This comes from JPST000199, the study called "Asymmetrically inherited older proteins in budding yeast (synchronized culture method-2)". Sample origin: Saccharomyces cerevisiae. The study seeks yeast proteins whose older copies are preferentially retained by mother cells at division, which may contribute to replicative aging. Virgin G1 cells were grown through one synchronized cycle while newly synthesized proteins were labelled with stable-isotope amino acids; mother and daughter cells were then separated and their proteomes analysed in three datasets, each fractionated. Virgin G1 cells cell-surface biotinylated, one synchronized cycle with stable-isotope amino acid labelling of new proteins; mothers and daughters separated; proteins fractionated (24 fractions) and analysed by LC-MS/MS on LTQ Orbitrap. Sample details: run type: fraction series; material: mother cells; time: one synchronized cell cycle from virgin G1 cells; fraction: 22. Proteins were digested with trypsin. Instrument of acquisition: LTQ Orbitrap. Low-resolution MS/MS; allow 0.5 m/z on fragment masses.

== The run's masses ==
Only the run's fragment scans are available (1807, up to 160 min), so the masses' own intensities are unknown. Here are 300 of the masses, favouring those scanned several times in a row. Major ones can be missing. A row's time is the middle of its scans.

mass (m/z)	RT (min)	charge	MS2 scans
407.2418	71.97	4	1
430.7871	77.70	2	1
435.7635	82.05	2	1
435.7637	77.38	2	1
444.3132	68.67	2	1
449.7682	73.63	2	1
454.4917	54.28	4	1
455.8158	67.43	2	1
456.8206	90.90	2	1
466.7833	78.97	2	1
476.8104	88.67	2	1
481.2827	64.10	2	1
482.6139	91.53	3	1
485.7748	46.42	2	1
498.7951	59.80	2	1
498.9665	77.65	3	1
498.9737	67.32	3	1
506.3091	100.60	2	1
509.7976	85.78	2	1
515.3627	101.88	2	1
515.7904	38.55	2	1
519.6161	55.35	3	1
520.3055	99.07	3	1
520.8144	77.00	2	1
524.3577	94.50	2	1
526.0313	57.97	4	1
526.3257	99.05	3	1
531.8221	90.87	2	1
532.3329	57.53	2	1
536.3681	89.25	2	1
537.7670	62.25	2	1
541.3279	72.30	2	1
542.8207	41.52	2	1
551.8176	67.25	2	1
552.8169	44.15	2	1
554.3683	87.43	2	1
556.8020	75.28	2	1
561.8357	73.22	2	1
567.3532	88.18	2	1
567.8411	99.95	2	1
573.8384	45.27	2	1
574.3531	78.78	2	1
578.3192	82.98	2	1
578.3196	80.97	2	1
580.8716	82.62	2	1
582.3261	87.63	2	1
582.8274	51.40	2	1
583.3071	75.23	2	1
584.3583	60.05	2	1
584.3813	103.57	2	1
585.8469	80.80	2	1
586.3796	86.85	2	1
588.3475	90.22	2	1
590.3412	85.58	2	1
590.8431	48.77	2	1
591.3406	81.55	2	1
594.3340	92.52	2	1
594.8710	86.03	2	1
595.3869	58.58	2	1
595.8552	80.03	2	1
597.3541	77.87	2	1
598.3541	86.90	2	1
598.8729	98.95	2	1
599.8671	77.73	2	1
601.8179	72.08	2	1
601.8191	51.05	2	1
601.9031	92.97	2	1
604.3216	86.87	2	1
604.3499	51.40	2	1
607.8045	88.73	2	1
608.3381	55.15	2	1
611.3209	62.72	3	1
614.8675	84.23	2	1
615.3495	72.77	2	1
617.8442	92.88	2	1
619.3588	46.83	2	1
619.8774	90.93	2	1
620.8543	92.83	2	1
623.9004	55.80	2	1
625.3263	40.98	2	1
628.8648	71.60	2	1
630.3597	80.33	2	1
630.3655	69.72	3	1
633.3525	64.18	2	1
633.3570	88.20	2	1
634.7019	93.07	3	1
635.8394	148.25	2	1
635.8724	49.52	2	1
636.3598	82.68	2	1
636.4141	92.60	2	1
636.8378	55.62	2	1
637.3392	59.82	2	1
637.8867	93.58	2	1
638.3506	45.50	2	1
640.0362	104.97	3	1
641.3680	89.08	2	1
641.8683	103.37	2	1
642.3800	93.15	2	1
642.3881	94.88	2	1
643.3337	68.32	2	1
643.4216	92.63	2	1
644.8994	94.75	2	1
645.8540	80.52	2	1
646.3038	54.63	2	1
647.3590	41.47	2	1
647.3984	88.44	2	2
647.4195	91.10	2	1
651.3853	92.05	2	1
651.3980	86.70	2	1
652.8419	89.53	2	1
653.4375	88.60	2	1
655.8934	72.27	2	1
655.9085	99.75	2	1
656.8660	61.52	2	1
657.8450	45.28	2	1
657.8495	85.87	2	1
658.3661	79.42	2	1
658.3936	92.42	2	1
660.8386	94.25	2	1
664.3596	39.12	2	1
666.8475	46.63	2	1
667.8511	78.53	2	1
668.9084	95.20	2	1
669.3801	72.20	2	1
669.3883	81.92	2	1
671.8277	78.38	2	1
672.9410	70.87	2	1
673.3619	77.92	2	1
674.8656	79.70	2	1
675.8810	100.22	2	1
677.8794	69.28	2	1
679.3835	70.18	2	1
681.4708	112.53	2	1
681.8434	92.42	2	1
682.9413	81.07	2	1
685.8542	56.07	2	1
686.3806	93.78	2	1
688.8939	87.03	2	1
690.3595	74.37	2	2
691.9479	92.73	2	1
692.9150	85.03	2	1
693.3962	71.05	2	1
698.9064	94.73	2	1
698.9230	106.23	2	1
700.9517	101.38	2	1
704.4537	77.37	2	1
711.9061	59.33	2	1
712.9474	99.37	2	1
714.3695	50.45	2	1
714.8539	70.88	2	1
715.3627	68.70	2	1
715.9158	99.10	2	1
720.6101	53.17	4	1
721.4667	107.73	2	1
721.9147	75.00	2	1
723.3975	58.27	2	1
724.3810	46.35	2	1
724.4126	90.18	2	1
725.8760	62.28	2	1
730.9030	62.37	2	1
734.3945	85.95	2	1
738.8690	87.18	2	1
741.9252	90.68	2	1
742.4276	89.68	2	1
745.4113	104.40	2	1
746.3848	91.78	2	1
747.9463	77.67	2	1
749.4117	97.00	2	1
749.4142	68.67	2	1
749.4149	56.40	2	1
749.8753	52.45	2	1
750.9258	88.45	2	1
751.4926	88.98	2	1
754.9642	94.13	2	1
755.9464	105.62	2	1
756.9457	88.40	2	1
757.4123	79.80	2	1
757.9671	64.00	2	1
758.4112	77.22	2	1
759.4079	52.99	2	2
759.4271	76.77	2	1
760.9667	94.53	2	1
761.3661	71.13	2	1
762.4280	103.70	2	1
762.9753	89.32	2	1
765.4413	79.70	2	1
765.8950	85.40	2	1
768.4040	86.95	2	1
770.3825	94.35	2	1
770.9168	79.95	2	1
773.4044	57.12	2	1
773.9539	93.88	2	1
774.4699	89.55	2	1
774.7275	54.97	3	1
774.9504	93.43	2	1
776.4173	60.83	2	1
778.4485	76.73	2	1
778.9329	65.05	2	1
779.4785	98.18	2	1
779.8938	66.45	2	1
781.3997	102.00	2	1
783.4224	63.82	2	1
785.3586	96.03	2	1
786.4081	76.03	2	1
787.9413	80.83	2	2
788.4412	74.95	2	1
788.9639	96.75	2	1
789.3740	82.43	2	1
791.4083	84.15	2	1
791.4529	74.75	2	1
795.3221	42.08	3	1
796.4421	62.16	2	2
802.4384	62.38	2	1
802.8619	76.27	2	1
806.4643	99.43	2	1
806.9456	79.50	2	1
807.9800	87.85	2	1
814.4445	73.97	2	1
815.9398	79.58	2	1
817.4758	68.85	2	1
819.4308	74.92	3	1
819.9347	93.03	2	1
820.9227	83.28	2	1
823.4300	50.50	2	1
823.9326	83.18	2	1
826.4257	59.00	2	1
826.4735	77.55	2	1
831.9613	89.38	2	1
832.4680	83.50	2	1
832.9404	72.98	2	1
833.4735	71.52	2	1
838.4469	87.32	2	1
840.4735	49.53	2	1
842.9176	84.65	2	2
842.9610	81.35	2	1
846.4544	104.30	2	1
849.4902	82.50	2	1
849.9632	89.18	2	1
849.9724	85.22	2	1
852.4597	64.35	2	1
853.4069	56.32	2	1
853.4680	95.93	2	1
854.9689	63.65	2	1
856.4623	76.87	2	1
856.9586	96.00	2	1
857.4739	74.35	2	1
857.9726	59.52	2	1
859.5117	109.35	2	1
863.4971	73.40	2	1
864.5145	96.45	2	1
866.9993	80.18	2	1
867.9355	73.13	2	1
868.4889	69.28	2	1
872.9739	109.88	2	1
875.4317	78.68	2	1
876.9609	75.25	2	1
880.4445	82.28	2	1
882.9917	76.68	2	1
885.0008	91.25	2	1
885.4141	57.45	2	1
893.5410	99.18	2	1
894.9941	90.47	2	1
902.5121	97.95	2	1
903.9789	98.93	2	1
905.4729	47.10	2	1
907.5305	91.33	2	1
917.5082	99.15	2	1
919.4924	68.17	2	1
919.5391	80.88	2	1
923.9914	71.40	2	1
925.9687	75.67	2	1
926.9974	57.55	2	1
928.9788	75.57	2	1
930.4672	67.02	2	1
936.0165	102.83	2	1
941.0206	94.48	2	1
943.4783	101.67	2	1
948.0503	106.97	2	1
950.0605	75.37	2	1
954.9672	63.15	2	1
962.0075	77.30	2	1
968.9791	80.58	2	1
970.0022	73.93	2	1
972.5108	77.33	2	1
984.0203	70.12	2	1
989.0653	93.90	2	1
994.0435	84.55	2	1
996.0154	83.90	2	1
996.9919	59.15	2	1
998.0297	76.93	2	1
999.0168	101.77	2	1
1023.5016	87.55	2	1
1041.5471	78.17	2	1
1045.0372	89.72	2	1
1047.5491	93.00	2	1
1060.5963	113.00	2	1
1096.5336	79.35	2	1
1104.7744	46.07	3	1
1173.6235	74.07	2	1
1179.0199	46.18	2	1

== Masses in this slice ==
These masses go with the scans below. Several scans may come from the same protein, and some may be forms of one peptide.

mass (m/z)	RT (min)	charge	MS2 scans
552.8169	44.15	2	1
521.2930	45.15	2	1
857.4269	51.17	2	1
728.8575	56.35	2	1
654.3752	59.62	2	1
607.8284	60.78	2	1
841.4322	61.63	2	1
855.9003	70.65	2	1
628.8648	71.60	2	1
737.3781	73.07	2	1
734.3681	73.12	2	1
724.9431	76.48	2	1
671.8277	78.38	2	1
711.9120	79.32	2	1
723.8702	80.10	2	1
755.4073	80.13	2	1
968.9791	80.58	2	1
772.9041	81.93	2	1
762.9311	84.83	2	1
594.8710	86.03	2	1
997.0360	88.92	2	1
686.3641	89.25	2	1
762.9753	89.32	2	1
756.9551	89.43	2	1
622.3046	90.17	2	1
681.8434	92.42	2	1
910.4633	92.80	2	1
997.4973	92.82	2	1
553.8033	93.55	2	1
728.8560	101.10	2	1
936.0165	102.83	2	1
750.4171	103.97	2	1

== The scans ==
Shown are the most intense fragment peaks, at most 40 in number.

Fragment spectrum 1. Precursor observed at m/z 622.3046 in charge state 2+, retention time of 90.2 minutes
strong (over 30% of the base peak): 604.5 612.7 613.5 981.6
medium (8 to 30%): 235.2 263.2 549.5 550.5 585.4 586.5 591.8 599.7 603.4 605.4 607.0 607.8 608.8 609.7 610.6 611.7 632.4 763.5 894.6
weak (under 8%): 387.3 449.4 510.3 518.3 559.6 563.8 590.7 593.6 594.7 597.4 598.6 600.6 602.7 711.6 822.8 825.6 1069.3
Assignment: YVSMMNMIVR (0.99)
Source protein: DNA replication licensing factor MCM6 (MCM6, P53091)
Peak identities:
981.6	y8
763.5	y6
235.2	a2
263.2	b2
894.6	y7
632.4	y5
387.3	y3
518.3	y4

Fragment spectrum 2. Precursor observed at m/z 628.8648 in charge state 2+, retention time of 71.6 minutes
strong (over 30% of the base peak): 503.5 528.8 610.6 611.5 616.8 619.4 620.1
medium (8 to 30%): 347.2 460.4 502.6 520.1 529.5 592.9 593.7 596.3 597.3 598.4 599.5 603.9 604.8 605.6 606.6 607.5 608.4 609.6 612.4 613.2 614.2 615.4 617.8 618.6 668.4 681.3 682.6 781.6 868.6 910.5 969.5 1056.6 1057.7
Assignment: SLSTSLAHLSIK (0.99)
Source protein: Protein MSO1 (MSO1, P53604)
Peak identities:
620.1	precursor-H2O^2
528.8	y10^2
597.3	y5
668.4	y6
1056.6	y10
868.6	y8
781.6	y7
910.5	b9
1057.7	y10 isotope
460.4	y4
347.2	y3
969.5	y9 or a10

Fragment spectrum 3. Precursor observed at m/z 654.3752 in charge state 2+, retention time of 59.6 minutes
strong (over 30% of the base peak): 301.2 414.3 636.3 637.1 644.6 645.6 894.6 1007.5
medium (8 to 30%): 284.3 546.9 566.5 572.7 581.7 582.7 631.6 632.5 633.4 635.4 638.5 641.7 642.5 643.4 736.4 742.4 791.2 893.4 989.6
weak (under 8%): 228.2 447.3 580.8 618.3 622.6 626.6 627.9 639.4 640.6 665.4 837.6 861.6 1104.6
Assignment: YHIGTAVLTAAGK(+6) (0.99)
Source protein: Ethanolamine-phosphate cytidylyltransferase (ECT1, P33412)
Peak identities:
1007.5	y11
894.6	y10
301.2	b2
414.3	b3
736.4	y8
643.4	b6
989.6	y11-H2O
566.5	y6
742.4	b7
665.4	y7

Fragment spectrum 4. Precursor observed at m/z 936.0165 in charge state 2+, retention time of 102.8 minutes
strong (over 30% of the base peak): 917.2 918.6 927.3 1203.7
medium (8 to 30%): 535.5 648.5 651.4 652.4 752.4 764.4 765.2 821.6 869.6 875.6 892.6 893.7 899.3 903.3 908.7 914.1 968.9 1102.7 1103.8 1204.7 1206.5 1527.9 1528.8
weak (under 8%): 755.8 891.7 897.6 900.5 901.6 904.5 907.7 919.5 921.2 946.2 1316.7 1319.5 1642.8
Assignment: QTNPNITGVANLLSTSLK (0.99)
Source protein: U1 small nuclear ribonucleoprotein 70 kDa homolog (SNP1, Q00916)
Peak identities:
927.3	precursor-H2O^2
1203.7	y12
1204.7	y12 isotope
1527.9	y15
1102.7	y11
651.4	b6-NH3
1528.8	y15 isotope
535.5	y5
875.6	y8
821.6	y16^2
752.4	b7-NH3
1103.8	y11 isotope
652.4	b6-NH3 isotope
764.4	y15^2
648.5	y6
907.7	b9-H2O
897.6	a9

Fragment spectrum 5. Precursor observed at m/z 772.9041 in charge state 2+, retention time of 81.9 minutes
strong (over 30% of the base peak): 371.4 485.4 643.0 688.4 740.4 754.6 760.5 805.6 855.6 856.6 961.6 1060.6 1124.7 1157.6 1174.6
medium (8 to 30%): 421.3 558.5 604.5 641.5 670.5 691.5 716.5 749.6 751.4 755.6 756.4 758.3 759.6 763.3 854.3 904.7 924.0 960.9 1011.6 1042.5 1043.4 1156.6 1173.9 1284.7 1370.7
Assignment: IFC(cam)YGVNSLNPVR(+6) (0.99)
Source protein: Altered inheritance of mitochondria protein 9, mitochondrial (AIM9, P40053)
Peak identities:
961.6	y9
805.6	y7
643.0	y11^2
1124.7	y10
740.4	b6
691.5	y6
1284.7	y11
421.3	b3
904.7	y8
604.5	y5
641.5	b5
716.5	y12^2
854.3	b7

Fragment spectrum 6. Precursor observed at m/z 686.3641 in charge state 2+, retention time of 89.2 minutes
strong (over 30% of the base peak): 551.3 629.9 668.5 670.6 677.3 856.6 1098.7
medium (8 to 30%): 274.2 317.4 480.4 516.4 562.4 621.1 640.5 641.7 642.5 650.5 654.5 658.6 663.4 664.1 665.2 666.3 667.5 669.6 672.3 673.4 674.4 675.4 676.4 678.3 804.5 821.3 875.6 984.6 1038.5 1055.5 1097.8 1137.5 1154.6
Assignment: IC(cam)NQWLAYVAK(+6) (0.99)
Source protein: Pescadillo homolog (NOP7, P53261)
Peak identities:
1098.7	y9
677.3	precursor-H2O^2
629.9	y10^2
856.6	y7
670.6	y6
274.2	b2
984.6	y8
516.4	b4

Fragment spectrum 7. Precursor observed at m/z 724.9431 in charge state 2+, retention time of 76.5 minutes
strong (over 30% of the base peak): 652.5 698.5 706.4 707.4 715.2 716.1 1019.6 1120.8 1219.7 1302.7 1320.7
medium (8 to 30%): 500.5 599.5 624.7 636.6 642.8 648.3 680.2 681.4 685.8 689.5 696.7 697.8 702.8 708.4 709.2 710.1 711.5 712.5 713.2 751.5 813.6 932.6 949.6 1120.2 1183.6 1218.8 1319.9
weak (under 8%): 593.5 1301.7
Assignment: K(+6)TVTSLDVVYALK(+6) (0.70)
Source protein: Histone H4 (HHF1, P02309), if the peptide is right
Peak identities:
716.1	precursor-H2O^2
698.5	y6
1183.6	b11
813.6	y7
932.6	b9-NH3
500.5	y4
751.5	b7
949.6	b9
636.6	b6
599.5	y5

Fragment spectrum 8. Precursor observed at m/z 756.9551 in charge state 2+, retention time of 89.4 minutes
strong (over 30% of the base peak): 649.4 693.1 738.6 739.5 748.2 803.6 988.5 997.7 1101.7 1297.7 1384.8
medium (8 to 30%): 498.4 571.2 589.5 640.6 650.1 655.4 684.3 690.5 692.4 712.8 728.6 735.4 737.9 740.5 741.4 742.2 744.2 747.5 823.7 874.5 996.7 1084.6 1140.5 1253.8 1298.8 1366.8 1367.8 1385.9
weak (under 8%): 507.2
Assignment: KSPVINALTSEILK (0.99)
Source protein: Lon protease homolog, mitochondrial (PIM1, P36775)
Peak identities:
1297.7	y12
649.4	y12^2
988.5	y9
1101.7	y10
748.2	precursor-H2O^2
693.1	y13^2
1384.8	y13
803.6	y7
1366.8	b13
690.5	y6
874.5	y8
1298.8	y12 isotope
1253.8	b12
1140.5	b11
589.5	y5
1367.8	b13 isotope
692.4	b7-H2O
1084.6	y10-NH3
640.6	y12-H2O^2
823.7	b8
1385.9	y13 isotope
507.2	b5-H2O

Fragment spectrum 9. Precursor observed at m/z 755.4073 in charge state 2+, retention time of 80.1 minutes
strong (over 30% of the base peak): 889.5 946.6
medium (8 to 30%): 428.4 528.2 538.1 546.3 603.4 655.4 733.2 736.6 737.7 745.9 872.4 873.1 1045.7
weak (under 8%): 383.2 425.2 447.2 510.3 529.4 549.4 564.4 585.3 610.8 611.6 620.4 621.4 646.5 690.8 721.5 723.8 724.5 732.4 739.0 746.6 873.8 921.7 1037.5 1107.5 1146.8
Assignment: TVYTVGPATANFIR (0.99)
Source protein: Uroporphyrinogen-III synthase (HEM4, P06174)
Peak identities:
946.6	y9
889.5	y8
655.4	y12^2
546.3	b5-H2O
603.4	b6-H2O or y5-NH3
872.4	b9-H2O or y8-NH3
1045.7	y10
564.4	b5
1146.8	y11
621.4	b6
721.5	y6
620.4	y5
549.4	y4
447.2	b4-H2O

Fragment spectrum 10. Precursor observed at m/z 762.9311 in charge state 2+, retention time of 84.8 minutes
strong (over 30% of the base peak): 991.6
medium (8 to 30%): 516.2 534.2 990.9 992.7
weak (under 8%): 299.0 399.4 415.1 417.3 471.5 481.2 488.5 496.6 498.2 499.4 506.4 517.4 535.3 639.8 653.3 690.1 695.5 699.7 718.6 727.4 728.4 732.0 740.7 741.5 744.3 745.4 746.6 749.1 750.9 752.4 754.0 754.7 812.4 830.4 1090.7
Assignment: FVTSVPQAPLQGFK(+6) (0.85)
Source protein: E3 ubiquitin-protein ligase HUL5 (HUL5, P53119)
Peak identities:
991.6	y9
992.7	y9 isotope
516.2	b5-H2O
534.2	b5
695.5	y6
754.0	precursor-H2O^2
506.4	a5
496.6	y9^2
639.8	y12^2
517.4	b5-H2O isotope
417.3	b4-H2O
830.4	b8
535.3	b5 isotope

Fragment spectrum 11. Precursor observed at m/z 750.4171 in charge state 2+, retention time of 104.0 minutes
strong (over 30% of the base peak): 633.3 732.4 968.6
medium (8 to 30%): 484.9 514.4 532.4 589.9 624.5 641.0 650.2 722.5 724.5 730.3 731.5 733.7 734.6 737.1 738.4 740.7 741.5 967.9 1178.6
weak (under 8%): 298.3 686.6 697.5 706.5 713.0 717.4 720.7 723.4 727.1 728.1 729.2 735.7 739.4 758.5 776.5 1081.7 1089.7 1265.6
Assignment: SFSPIPFPPLTYK(+6) (0.99)
Source protein: Pre-mRNA-splicing factor 8 (PRP8, P33334)
Peak identities:
968.6	y8
633.3	y11^2
724.5	y6
589.9	y10^2
532.4	b5
484.9	y8^2
1178.6	y10
624.5	y11-H2O^2
514.4	b5-H2O
776.5	b7
1081.7	y9
706.5	y6-H2O
758.5	b7-H2O
298.3	y2-H2O

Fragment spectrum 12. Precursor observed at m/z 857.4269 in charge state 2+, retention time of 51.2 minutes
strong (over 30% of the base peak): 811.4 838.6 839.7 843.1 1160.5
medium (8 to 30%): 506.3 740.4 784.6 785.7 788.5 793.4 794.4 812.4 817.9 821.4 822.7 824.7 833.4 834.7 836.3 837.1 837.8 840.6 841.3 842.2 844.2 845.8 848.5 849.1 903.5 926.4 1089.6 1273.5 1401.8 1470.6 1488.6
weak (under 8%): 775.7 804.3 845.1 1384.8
Assignment: KPSQIAYDASFSNSAK (0.99)
Source protein: Actin-regulating kinase 1 (ARK1, P53974)
Peak identities:
811.4	y8
1160.5	y11
903.5	b8
1089.6	y10
926.4	y9
1401.8	y13
784.6	b15^2 or y15-H2O^2
793.4	y15^2 or y8-H2O
848.5	precursor-H2O^2
1488.6	y14
1273.5	y12
812.4	y8 isotope
788.5	b7
1470.6	y14-H2O
740.4	y7
506.3	y5
1384.8	y13-NH3

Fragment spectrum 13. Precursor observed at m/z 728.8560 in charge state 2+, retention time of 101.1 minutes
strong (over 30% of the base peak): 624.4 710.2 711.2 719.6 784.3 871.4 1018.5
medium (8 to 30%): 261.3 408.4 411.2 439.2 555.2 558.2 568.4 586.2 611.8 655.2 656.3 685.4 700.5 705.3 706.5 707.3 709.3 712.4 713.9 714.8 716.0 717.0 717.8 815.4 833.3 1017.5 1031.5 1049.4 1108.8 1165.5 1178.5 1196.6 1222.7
Assignment: FSGFFSC(cam)PLFNK(+6) (0.99)
Source protein: A-factor-processing enzyme (STE23, Q06010)
Peak identities:
871.4	y7
1018.5	y8
624.4	y5
719.6	precursor-H2O^2
784.3	y6
1222.7	y10
815.4	b7-H2O
655.2	b6-H2O or y11^2
411.2	a4
586.2	b5
833.3	b7
558.2	a5
568.4	b5-H2O
439.2	b4
1165.5	y9
611.8	y10^2

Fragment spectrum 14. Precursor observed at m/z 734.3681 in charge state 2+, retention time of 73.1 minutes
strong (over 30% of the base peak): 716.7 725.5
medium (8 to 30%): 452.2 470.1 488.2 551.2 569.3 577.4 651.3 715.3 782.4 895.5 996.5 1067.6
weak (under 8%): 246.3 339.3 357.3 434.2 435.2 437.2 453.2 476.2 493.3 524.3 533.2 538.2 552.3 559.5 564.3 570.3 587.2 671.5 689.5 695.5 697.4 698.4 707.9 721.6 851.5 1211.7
Assignment: QGAGSATLSMAFAGAK (0.99)
Source protein: Malate dehydrogenase, peroxisomal (MDH3, P32419)
Peak identities:
725.5	precursor-H2O^2
782.4	y8
996.5	y10
895.5	y9
1067.6	y11
695.5	y7
493.3	y5
476.2	y5-NH3
564.3	y6
1211.7	y13

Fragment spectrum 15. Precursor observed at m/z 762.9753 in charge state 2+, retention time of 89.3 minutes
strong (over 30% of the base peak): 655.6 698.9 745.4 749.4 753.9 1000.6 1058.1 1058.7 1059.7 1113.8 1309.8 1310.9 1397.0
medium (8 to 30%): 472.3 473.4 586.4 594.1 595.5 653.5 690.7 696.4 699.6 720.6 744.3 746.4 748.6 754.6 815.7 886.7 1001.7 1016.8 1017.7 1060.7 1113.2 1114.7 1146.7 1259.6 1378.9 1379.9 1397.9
Assignment: K(+6)SPVINALTSEILK(+6) (0.35)
Source protein: Lon protease homolog, mitochondrial (PIM1, P36775), if the peptide is right
Peak identities:
753.9	precursor-H2O^2
696.4	y6
1259.6	b12
595.5	y5
1146.7	b11

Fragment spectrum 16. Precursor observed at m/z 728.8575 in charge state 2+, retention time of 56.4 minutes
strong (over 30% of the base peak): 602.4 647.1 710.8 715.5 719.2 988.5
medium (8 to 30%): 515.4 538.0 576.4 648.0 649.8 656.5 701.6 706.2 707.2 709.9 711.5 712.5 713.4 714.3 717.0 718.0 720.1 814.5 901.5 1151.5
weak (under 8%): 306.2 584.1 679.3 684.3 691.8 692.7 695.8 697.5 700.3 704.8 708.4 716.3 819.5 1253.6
Assignment: TGFYSSVISSSHGK (0.99)
Source protein: Pre-rRNA-processing protein RIX1 (RIX1, P38883)
Peak identities:
715.5	y7
602.4	y6
988.5	y10
901.5	y9
714.3	a7
814.5	y8
515.4	y5
1151.5	y11
576.4	y11^2
649.8	y12^2
306.2	b3
716.3	y7 isotope
1253.6	b12
584.1	y6-H2O
697.5	y7-H2O

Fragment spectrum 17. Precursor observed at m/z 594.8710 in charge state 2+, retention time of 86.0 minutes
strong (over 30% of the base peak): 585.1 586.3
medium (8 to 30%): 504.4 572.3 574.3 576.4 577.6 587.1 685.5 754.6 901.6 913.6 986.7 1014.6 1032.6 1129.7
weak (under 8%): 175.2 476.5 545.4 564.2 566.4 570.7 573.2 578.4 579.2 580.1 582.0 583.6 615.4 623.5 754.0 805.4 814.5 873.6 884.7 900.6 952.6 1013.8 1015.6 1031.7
Assignment: R(+6)LVELMFIR(+6) (0.98)
Source protein: Fatty acid synthase subunit beta (FAS1, P07149)
Peak identities:
685.5	y5
504.4	b4
572.3	y4
913.6	y7
814.5	y6
573.2	y4 isotope

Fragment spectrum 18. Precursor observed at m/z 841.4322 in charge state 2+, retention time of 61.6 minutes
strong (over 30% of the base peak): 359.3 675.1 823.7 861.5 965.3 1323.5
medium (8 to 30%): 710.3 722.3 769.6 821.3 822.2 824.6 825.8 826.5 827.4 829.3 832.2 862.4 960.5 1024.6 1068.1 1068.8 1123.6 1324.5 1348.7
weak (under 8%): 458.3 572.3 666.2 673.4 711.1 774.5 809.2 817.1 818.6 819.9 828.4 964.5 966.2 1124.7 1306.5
Assignment: VYAPQYVSTTNVPSR (0.99)
Source protein: ATP-dependent DNA helicase SRS2 (SRS2, P12954)
Peak identities:
675.1	y12^2
861.5	y8
1323.5	b12
359.3	y3
821.3	b7
710.3	y13^2
960.5	y9
862.4	y8 isotope
1324.5	b12 isotope
1123.6	y10
722.3	b6
1348.7	y12
822.2	b7 isotope
572.3	y5
774.5	y7
1124.7	y10 isotope
1306.5	b12-NH3
458.3	y4
673.4	y6

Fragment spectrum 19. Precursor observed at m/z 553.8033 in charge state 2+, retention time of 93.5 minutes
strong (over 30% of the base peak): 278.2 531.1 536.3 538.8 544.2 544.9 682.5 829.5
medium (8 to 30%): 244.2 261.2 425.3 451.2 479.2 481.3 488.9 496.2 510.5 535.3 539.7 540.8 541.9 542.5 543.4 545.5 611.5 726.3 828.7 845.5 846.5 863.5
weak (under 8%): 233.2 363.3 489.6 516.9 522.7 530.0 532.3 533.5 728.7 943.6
Assignment: YNFATFLPK(+6) (0.99)
Source protein: Phospholipid-transporting ATPase DRS2 (DRS2, P39524)
Peak identities:
829.5	y7
682.5	y6
278.2	b2
544.9	precursor-H2O^2
611.5	y5
425.3	b3
479.2	b4-NH3
261.2	b2-NH3
496.2	b4
943.6	y8
363.3	y3
233.2	y2-NH3

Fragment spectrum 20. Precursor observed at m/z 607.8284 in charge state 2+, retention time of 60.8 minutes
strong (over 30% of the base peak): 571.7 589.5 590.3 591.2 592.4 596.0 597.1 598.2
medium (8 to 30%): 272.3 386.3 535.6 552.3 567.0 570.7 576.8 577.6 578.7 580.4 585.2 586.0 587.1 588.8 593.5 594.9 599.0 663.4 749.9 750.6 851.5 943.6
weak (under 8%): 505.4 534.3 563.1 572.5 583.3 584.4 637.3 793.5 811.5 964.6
Assignment: YSITSASLNPR(+6) (0.99)
Source protein: Triacylglycerol lipase 4 (TGL4, P36165)
Peak identities:
592.4	y5
851.5	y8
663.4	y6
593.5	y5 isotope
750.6	y7
552.3	b5
505.4	y4
964.6	y9
534.3	b5-H2O

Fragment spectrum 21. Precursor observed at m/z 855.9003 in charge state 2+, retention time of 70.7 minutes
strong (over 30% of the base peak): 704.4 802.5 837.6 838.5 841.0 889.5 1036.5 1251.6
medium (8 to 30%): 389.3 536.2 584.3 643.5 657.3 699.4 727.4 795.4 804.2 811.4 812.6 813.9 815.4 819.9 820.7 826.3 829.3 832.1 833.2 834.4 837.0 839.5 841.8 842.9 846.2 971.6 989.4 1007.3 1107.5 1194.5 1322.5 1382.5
Assignment: SPGSMGSAFGQPAFGANK (0.99)
Source protein: Nucleoporin NUP42 (NUP42, P49686)
Peak identities:
704.4	y7
1036.5	y10
889.5	y9
1251.6	y13
1007.3	b11
804.2	b9-H2O
1107.5	y11
989.4	b11-H2O
1382.5	y14
536.2	y5
1194.5	y12
812.6	y17^2
1322.5	b14
832.1	y8
815.4	y8-NH3
657.3	b8-H2O
389.3	y4

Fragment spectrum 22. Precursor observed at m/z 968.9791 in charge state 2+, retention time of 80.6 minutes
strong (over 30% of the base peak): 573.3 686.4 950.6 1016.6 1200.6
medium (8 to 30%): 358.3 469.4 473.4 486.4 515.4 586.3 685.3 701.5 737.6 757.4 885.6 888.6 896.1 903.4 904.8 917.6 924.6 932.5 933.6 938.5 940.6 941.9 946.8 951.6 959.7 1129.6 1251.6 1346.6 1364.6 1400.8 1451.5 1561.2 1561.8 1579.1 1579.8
Assignment: TTSSC(cam)SIAIQMALSQPNK (0.99)
Source protein: ATPase GET3 (GET3, Q12154)
Peak identities:
1200.6	y11
1016.6	y9
573.3	y5
686.4	y6
1129.6	y10
1364.6	b13
1579.8	b15
358.3	y3
1561.8	b15-H2O
1346.6	b13-H2O
888.6	y8
1400.8	y13
1251.6	b12
486.4	y4
903.4	b9-H2O
757.4	y7

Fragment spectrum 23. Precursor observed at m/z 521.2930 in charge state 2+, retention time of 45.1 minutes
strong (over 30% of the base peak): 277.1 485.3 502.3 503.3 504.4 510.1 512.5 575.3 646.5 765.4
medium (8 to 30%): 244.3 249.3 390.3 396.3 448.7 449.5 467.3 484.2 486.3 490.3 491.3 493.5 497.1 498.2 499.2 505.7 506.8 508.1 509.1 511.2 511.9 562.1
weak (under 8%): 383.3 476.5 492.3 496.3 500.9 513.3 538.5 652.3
Assignment: IYLAANSGAR(+6) (0.30)
Source protein: Acetyl-CoA carboxylase (ACC1, Q00955), if the peptide is right
Peak identities:
765.4	y8
646.5	b6
512.5	precursor-H2O^2
277.1	b2
510.1	y5
249.3	a2
396.3	y4
390.3	b3
383.3	y8^2
652.3	y7

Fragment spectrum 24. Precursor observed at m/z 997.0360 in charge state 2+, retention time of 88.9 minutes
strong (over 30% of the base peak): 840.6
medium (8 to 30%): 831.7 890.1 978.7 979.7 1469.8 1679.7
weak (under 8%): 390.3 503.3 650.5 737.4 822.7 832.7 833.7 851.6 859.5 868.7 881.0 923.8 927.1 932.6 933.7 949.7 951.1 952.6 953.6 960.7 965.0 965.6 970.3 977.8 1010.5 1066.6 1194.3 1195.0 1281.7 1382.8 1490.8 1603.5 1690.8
Assignment: TIVPISTSQTNNSFLSGVK (0.99)
Source protein: Regulatory protein SIR4 (SIR4, P11978)
Peak identities:
840.6	y16^2
831.7	y16-H2O^2
890.1	y17^2
1679.7	y16
1469.8	y14
1066.6	y10
851.6	y8
1382.8	y13
1281.7	y12
965.6	y9
503.3	y5
650.5	y6
390.3	y4
881.0	y17-H2O^2
1010.5	b10-H2O
1490.8	b14
737.4	y7
1690.8	b16

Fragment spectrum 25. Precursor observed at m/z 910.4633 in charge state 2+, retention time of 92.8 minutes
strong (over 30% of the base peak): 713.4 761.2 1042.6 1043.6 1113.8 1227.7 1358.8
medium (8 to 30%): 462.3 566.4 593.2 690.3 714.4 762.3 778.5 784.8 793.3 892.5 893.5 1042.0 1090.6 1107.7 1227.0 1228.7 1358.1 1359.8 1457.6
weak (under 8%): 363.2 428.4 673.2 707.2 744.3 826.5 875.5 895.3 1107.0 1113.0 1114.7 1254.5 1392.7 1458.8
Assignment: YAQVMNAPLIFC(cam)STAK(+6) (0.90)
Source protein: Protein TEM1 (TEM1, P38987)
Peak identities:
1042.6	y9
1227.7	y11
1358.8	y12
1043.6	y9 isotope
1113.8	y10
778.5	b7
690.3	b6-NH3
1228.7	y11 isotope
1359.8	y12 isotope
1457.6	y13
593.2	b5
462.3	b4
1114.7	y10 isotope
363.2	b3
1458.8	y13 isotope
875.5	b8

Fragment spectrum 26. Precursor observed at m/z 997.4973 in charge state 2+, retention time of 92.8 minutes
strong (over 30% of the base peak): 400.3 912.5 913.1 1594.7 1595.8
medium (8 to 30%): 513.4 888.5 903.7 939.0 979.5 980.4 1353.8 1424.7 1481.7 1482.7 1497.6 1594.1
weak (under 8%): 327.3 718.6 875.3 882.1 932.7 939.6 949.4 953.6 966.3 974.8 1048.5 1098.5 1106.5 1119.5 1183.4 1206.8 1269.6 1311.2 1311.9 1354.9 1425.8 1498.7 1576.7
Assignment: VAPTKPMYC(cam)ASFQLPANV (0.99)
Source protein: tRNA (guanine(37)-N(1))-methyltransferase (TRM5, P38793)
Peak identities:
1594.7	b14
912.5	y16^2
1595.8	b14 isotope
400.3	y4
1497.6	y13
1481.7	b13
939.0	b17^2 or y17-H2O^2
1353.8	b12
903.7	y16-H2O^2
513.4	y5
1482.7	b13 isotope
888.5	b8
882.1	b16^2
1106.5	y10
1576.7	b14-H2O
1119.5	b10
1269.6	y11
1498.7	y13 isotope
875.3	y8
1048.5	b9
1354.9	b12 isotope

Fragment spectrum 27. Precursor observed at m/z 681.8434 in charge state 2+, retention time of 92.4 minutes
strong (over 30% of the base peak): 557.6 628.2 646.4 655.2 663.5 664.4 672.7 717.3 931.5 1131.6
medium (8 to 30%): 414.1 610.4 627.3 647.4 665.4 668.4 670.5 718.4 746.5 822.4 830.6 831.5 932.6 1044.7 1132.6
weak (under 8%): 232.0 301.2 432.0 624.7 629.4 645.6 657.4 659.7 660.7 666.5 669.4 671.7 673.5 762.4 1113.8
Assignment: AC(cam)SITIPYFYK (0.99)
Source protein: Bud site selection protein 3 (BUD3, P25558)
Peak identities:
717.3	y5
931.5	y7
672.7	precursor-H2O^2
1131.6	y9
646.4	b6 or y10^2
718.4	y5 isotope
830.6	y6
932.6	y7 isotope
414.1	b4-H2O
831.5	y6 isotope
1132.6	y9 isotope
1044.7	y8
301.2	b3-H2O
232.0	b2
432.0	b4
1113.8	y9-H2O

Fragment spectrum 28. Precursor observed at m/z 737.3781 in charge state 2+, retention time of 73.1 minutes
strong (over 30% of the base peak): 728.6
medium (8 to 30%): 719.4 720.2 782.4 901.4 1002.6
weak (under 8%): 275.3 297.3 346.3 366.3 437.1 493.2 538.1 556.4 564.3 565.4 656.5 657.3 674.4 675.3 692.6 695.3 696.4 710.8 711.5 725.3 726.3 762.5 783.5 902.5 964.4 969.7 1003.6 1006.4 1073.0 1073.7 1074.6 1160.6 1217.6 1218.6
Compared with scan 14, this peptide measures about 6.02 Da heavier. Shifted by that mass: scan 14's y9 to 901.4, y10 to 1002.6, y11 to 1073.7, y13 to 1217.6.
Assignment: QGAGSATLSMAFAGAK(+6) (0.80)
Source protein: Malate dehydrogenase, peroxisomal (MDH3, P32419), if the peptide is right
Peak identities:
728.6	precursor-H2O^2
1002.6	y10
901.4	y9
1073.7	y11
1003.6	y10 isotope
1217.6	y13
556.4	b7-NH3
902.5	y9 isotope
1074.6	y11 isotope
1218.6	y13 isotope

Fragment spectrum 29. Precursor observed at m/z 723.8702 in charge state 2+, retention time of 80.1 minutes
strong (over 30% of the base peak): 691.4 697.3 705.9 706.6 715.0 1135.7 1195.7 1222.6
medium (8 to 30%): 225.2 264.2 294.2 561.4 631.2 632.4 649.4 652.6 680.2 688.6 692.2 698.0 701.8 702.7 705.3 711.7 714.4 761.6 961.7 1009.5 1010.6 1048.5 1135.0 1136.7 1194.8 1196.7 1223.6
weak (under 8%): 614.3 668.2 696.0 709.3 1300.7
Assignment: SHSSSSIFNSFLK(+6) (0.99)
Source protein: Protein BNI4 (BNI4, P53858)
Peak identities:
715.0	precursor-H2O^2
1222.6	y11
1135.7	y10
1136.7	y10 isotope
1223.6	y11 isotope
294.2	b3-H2O
225.2	b2
1048.5	y9
761.6	y6
961.7	y8
668.2	b7-H2O
614.3	y5

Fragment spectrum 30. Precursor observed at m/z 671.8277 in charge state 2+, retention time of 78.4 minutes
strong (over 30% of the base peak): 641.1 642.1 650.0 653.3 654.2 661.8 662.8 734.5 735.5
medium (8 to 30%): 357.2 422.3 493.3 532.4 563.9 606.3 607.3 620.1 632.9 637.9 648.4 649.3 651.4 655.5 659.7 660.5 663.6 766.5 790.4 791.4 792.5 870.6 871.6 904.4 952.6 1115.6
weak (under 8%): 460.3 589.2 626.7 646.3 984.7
Assignment: LNYWC(cam)LASTSK (0.99)
Source protein: AP-3 complex subunit mu (APM3, P38153)
Peak identities:
662.8	precursor-H2O^2
1115.6	y9
952.6	y8
766.5	y7
422.3	y4
493.3	y5

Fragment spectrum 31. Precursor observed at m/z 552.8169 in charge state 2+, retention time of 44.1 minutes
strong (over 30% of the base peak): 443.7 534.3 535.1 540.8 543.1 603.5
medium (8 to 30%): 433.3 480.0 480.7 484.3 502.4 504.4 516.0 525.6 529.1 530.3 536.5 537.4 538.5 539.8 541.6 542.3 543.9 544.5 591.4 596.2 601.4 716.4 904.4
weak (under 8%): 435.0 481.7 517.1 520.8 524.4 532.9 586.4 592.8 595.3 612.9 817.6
Assignment: ISSTIVAQSAK (0.99)
Source protein: Acetyl-CoA carboxylase (ACC1, Q00955) (or a close relative)
Peak identities:
603.5	y6
904.4	y9
504.4	y5
502.4	b5
601.4	b6
484.3	b5-H2O
716.4	y7
433.3	y4
586.4	y6-NH3
817.6	y8

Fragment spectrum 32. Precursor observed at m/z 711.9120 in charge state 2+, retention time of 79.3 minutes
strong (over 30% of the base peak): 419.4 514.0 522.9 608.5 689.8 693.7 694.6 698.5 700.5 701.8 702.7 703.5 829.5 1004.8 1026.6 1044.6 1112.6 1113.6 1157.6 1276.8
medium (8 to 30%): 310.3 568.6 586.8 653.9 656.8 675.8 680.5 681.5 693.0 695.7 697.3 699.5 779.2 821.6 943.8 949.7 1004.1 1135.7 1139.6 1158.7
Assignment: R(+6)FDYLQNTILK(+6) (0.98)
Source protein: Protein MLP1 (MLP1, Q02455)
Peak identities:
702.7	precursor-H2O^2
1157.6	b9
522.9	b8^2
829.5	b6
1044.6	b8
1026.6	b8-H2O
1158.7	b9 isotope
1139.6	b9-H2O
310.3	b2

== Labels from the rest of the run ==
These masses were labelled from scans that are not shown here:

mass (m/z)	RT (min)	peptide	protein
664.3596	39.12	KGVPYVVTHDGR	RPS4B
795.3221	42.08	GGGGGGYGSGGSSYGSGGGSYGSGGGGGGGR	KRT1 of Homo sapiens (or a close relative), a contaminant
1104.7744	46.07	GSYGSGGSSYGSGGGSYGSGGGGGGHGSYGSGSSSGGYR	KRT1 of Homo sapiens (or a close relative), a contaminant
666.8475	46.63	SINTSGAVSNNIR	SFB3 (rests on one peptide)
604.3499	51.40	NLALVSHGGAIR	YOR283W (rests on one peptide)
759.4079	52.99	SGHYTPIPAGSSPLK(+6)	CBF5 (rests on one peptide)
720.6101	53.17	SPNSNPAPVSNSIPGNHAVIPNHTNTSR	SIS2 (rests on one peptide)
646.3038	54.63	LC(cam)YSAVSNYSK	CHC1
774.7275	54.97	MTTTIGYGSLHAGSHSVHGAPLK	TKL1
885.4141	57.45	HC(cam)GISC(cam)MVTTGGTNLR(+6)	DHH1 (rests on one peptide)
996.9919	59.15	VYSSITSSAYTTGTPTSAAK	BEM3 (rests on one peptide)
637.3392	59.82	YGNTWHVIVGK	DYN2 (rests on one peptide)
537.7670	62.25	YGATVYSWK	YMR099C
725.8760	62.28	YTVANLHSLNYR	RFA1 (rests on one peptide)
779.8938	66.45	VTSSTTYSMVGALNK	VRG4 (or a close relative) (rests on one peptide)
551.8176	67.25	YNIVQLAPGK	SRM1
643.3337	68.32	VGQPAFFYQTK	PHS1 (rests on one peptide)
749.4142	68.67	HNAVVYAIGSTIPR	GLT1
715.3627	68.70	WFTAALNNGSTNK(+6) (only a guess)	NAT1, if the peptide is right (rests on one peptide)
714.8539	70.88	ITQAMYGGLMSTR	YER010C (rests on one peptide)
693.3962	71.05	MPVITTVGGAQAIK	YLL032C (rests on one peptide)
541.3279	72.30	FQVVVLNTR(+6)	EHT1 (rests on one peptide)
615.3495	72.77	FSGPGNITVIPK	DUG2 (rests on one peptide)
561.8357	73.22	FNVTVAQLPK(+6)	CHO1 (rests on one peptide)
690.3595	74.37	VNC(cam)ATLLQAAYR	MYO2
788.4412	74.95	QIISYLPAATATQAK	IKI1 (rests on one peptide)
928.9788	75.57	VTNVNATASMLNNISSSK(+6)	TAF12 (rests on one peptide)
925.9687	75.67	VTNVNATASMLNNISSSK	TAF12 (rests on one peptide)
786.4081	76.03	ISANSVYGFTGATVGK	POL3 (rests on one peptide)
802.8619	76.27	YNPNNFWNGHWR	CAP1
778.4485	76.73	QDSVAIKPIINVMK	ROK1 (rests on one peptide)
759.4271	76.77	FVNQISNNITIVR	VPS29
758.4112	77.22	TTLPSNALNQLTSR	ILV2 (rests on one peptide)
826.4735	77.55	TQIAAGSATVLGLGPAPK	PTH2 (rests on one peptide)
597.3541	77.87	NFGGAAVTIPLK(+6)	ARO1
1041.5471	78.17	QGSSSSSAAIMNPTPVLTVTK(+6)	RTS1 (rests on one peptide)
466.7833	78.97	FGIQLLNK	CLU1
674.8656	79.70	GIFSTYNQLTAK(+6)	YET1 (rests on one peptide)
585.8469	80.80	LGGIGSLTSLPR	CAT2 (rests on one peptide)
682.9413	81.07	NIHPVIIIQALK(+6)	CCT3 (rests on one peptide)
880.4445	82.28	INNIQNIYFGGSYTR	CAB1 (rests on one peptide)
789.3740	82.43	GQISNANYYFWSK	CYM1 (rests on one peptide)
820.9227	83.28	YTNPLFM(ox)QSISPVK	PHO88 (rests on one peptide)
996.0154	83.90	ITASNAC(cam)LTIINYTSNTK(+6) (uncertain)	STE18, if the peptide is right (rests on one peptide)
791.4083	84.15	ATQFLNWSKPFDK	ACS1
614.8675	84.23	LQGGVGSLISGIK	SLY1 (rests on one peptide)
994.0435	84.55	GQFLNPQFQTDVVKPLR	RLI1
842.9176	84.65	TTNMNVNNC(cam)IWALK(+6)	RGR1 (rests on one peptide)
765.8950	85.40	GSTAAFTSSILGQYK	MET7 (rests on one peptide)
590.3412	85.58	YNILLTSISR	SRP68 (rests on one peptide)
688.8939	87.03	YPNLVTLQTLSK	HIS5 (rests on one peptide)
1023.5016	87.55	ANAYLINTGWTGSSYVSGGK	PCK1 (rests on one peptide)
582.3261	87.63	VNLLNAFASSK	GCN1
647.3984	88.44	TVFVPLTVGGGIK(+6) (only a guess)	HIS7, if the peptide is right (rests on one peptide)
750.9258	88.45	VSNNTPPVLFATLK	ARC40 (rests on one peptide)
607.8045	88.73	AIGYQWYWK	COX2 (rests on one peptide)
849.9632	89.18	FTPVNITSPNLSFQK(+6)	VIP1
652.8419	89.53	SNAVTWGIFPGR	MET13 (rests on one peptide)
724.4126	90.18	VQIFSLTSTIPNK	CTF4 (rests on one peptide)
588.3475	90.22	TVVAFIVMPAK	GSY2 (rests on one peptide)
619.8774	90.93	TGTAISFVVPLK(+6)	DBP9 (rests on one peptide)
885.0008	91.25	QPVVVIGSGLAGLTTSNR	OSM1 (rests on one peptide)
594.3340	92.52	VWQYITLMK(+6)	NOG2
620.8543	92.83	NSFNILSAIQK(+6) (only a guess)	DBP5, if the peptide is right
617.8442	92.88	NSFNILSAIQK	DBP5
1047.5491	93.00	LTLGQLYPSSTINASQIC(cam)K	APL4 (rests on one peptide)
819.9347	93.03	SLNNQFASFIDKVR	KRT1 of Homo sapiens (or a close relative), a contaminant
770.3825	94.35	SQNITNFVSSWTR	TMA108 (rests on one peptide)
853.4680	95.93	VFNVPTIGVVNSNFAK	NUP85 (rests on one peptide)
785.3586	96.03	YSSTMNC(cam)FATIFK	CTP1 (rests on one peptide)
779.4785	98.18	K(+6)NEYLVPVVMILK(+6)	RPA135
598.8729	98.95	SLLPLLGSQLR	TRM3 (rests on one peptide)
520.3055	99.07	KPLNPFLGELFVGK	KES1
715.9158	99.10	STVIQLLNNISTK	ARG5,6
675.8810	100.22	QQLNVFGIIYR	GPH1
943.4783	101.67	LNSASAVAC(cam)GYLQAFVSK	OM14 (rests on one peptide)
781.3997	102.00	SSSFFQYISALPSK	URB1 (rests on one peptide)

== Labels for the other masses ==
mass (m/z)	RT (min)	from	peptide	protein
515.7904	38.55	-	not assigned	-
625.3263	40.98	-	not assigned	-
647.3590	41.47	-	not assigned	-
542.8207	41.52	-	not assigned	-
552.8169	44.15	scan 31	ISSTIVAQSAK	ACC1 (or a close relative)
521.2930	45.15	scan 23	IYLAANSGAR(+6) (only a guess)	ACC1, if the peptide is right
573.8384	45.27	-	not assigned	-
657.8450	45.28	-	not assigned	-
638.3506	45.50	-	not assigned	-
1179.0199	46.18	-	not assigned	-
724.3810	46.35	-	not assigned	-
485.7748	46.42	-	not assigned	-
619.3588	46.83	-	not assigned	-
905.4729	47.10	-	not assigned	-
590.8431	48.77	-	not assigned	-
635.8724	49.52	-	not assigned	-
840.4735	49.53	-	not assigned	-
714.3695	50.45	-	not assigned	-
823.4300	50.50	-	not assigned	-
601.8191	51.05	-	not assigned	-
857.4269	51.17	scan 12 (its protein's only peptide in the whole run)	KPSQIAYDASFSNSAK	ARK1 (rests on one peptide)
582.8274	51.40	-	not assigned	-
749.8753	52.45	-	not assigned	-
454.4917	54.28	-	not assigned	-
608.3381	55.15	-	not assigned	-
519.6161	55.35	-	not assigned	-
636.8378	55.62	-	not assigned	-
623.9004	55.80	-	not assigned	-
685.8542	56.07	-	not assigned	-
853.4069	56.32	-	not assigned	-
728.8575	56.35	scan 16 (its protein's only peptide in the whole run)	TGFYSSVISSSHGK	RIX1 (rests on one peptide)
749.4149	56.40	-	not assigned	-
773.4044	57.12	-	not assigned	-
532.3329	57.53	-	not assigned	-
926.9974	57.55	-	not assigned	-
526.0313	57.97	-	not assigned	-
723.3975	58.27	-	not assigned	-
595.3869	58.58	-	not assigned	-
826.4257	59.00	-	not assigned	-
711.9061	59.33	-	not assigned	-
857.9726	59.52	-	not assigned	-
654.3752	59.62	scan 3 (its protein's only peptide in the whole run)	YHIGTAVLTAAGK(+6)	ECT1 (rests on one peptide)
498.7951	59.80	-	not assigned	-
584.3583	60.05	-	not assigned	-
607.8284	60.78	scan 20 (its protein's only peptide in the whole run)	YSITSASLNPR(+6)	TGL4 (rests on one peptide)
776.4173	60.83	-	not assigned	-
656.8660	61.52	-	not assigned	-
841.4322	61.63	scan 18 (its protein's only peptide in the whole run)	VYAPQYVSTTNVPSR	SRS2 (rests on one peptide)
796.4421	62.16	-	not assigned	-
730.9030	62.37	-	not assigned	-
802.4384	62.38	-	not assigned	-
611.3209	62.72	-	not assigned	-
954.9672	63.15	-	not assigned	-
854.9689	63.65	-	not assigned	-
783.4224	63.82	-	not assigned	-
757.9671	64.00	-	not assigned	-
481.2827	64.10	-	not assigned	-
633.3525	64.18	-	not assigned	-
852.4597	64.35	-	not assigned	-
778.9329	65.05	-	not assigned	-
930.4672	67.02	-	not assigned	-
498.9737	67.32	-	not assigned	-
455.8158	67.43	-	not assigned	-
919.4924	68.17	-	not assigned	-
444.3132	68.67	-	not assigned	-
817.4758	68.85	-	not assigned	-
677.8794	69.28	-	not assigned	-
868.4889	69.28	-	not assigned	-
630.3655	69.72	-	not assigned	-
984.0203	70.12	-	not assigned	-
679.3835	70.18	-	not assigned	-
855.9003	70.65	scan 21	SPGSMGSAFGQPAFGANK	NUP42
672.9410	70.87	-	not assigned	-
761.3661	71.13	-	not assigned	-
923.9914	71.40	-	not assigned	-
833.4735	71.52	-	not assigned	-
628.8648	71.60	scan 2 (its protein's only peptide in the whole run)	SLSTSLAHLSIK	MSO1 (rests on one peptide)
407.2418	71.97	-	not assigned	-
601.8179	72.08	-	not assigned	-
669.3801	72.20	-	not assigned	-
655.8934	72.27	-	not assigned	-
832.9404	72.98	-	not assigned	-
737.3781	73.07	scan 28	QGAGSATLSMAFAGAK(+6) (uncertain)	MDH3, if the peptide is right
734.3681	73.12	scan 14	QGAGSATLSMAFAGAK	MDH3
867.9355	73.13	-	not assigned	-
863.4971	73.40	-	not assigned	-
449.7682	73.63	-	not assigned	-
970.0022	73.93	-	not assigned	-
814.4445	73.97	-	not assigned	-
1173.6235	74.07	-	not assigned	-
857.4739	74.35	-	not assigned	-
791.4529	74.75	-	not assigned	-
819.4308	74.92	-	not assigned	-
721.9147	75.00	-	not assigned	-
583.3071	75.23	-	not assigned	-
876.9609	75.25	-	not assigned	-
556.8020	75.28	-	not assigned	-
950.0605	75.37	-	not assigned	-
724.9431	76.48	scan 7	K(+6)TVTSLDVVYALK(+6) (uncertain)	HHF1, if the peptide is right
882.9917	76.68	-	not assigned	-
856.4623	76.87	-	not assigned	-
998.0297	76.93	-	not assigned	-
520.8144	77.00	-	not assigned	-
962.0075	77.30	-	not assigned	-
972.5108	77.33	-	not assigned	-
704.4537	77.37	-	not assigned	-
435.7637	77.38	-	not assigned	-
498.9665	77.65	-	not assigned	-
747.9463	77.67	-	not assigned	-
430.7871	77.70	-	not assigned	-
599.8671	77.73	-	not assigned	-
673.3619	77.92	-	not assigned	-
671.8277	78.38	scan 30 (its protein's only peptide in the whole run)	LNYWC(cam)LASTSK	APM3 (rests on one peptide)
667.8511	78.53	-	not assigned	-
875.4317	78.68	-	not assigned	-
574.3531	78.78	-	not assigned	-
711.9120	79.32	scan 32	R(+6)FDYLQNTILK(+6)	MLP1
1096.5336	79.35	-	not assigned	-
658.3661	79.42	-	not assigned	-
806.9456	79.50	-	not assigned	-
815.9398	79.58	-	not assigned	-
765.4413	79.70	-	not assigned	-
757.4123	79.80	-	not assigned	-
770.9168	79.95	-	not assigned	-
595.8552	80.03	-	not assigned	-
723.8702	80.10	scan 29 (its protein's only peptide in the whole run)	SHSSSSIFNSFLK(+6)	BNI4 (rests on one peptide)
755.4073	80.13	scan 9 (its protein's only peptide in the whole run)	TVYTVGPATANFIR	HEM4 (rests on one peptide)
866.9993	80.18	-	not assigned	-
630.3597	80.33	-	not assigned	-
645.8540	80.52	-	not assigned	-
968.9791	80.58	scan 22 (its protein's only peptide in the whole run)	TTSSC(cam)SIAIQMALSQPNK	GET3 (rests on one peptide)
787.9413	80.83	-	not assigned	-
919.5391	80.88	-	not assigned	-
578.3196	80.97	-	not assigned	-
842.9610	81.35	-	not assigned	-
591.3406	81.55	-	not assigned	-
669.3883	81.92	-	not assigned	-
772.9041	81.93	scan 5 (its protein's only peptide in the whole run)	IFC(cam)YGVNSLNPVR(+6)	AIM9 (rests on one peptide)
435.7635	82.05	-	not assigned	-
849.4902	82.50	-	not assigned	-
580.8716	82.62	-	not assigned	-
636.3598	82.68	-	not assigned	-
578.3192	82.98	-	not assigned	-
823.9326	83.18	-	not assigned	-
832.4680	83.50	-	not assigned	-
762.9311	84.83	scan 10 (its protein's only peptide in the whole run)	FVTSVPQAPLQGFK(+6)	HUL5 (rests on one peptide)
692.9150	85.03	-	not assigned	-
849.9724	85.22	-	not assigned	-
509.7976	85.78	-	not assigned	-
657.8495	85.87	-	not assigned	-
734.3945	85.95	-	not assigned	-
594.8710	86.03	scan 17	R(+6)LVELMFIR(+6)	FAS1
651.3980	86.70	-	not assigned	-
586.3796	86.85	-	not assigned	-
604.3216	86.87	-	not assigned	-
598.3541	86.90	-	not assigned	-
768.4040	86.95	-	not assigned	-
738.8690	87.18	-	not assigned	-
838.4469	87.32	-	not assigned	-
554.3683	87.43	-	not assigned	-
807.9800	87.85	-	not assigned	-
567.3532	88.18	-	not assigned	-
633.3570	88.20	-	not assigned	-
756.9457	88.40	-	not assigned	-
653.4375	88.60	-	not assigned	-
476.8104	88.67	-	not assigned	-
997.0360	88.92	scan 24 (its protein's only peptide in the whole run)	TIVPISTSQTNNSFLSGVK	SIR4 (rests on one peptide)
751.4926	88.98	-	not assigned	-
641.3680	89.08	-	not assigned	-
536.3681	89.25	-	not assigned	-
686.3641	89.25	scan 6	IC(cam)NQWLAYVAK(+6)	NOP7
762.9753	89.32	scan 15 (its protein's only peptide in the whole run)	K(+6)SPVINALTSEILK(+6) (only a guess)	PIM1, if the peptide is right (rests on one peptide)
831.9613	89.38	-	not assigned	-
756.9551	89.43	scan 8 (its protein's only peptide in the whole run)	KSPVINALTSEILK	PIM1 (rests on one peptide)
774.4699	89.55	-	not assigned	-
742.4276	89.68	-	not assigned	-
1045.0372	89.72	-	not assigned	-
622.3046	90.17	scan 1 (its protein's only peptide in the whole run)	YVSMMNMIVR	MCM6 (rests on one peptide)
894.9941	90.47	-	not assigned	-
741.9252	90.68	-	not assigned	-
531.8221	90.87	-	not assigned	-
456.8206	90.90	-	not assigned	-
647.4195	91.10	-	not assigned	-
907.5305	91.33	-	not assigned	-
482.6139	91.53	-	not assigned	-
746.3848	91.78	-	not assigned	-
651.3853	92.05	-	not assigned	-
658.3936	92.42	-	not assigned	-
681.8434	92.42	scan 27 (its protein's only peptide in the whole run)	AC(cam)SITIPYFYK	BUD3 (rests on one peptide)
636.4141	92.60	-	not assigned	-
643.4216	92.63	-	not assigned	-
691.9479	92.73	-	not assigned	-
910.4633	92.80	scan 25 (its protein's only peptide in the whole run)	YAQVMNAPLIFC(cam)STAK(+6)	TEM1 (rests on one peptide)
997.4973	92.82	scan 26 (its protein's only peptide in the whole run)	VAPTKPMYC(cam)ASFQLPANV	TRM5 (rests on one peptide)
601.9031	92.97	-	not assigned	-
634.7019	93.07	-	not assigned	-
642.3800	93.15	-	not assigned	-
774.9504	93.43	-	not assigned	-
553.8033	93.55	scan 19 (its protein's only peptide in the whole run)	YNFATFLPK(+6)	DRS2 (rests on one peptide)
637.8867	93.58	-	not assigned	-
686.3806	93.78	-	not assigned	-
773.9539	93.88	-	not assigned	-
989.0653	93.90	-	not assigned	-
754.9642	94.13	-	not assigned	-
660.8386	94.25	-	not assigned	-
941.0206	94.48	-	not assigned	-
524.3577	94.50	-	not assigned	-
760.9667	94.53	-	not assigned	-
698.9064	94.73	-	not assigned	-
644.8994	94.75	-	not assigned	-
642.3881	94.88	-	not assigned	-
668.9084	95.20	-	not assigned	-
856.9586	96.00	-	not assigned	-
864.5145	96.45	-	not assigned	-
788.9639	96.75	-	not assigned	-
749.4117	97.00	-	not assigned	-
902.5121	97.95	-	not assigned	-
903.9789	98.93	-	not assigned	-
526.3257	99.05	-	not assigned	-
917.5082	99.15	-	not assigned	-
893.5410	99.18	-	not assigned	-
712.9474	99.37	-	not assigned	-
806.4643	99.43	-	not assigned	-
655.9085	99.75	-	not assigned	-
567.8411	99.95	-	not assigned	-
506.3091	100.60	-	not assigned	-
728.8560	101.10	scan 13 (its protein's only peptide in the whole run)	FSGFFSC(cam)PLFNK(+6)	STE23 (rests on one peptide)
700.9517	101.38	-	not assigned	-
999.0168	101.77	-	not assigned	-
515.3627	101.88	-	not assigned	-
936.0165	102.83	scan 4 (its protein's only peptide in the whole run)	QTNPNITGVANLLSTSLK	SNP1 (rests on one peptide)
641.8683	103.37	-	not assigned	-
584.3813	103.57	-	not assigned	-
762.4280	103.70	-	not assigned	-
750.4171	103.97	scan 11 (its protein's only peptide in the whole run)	SFSPIPFPPLTYK(+6)	PRP8 (rests on one peptide)
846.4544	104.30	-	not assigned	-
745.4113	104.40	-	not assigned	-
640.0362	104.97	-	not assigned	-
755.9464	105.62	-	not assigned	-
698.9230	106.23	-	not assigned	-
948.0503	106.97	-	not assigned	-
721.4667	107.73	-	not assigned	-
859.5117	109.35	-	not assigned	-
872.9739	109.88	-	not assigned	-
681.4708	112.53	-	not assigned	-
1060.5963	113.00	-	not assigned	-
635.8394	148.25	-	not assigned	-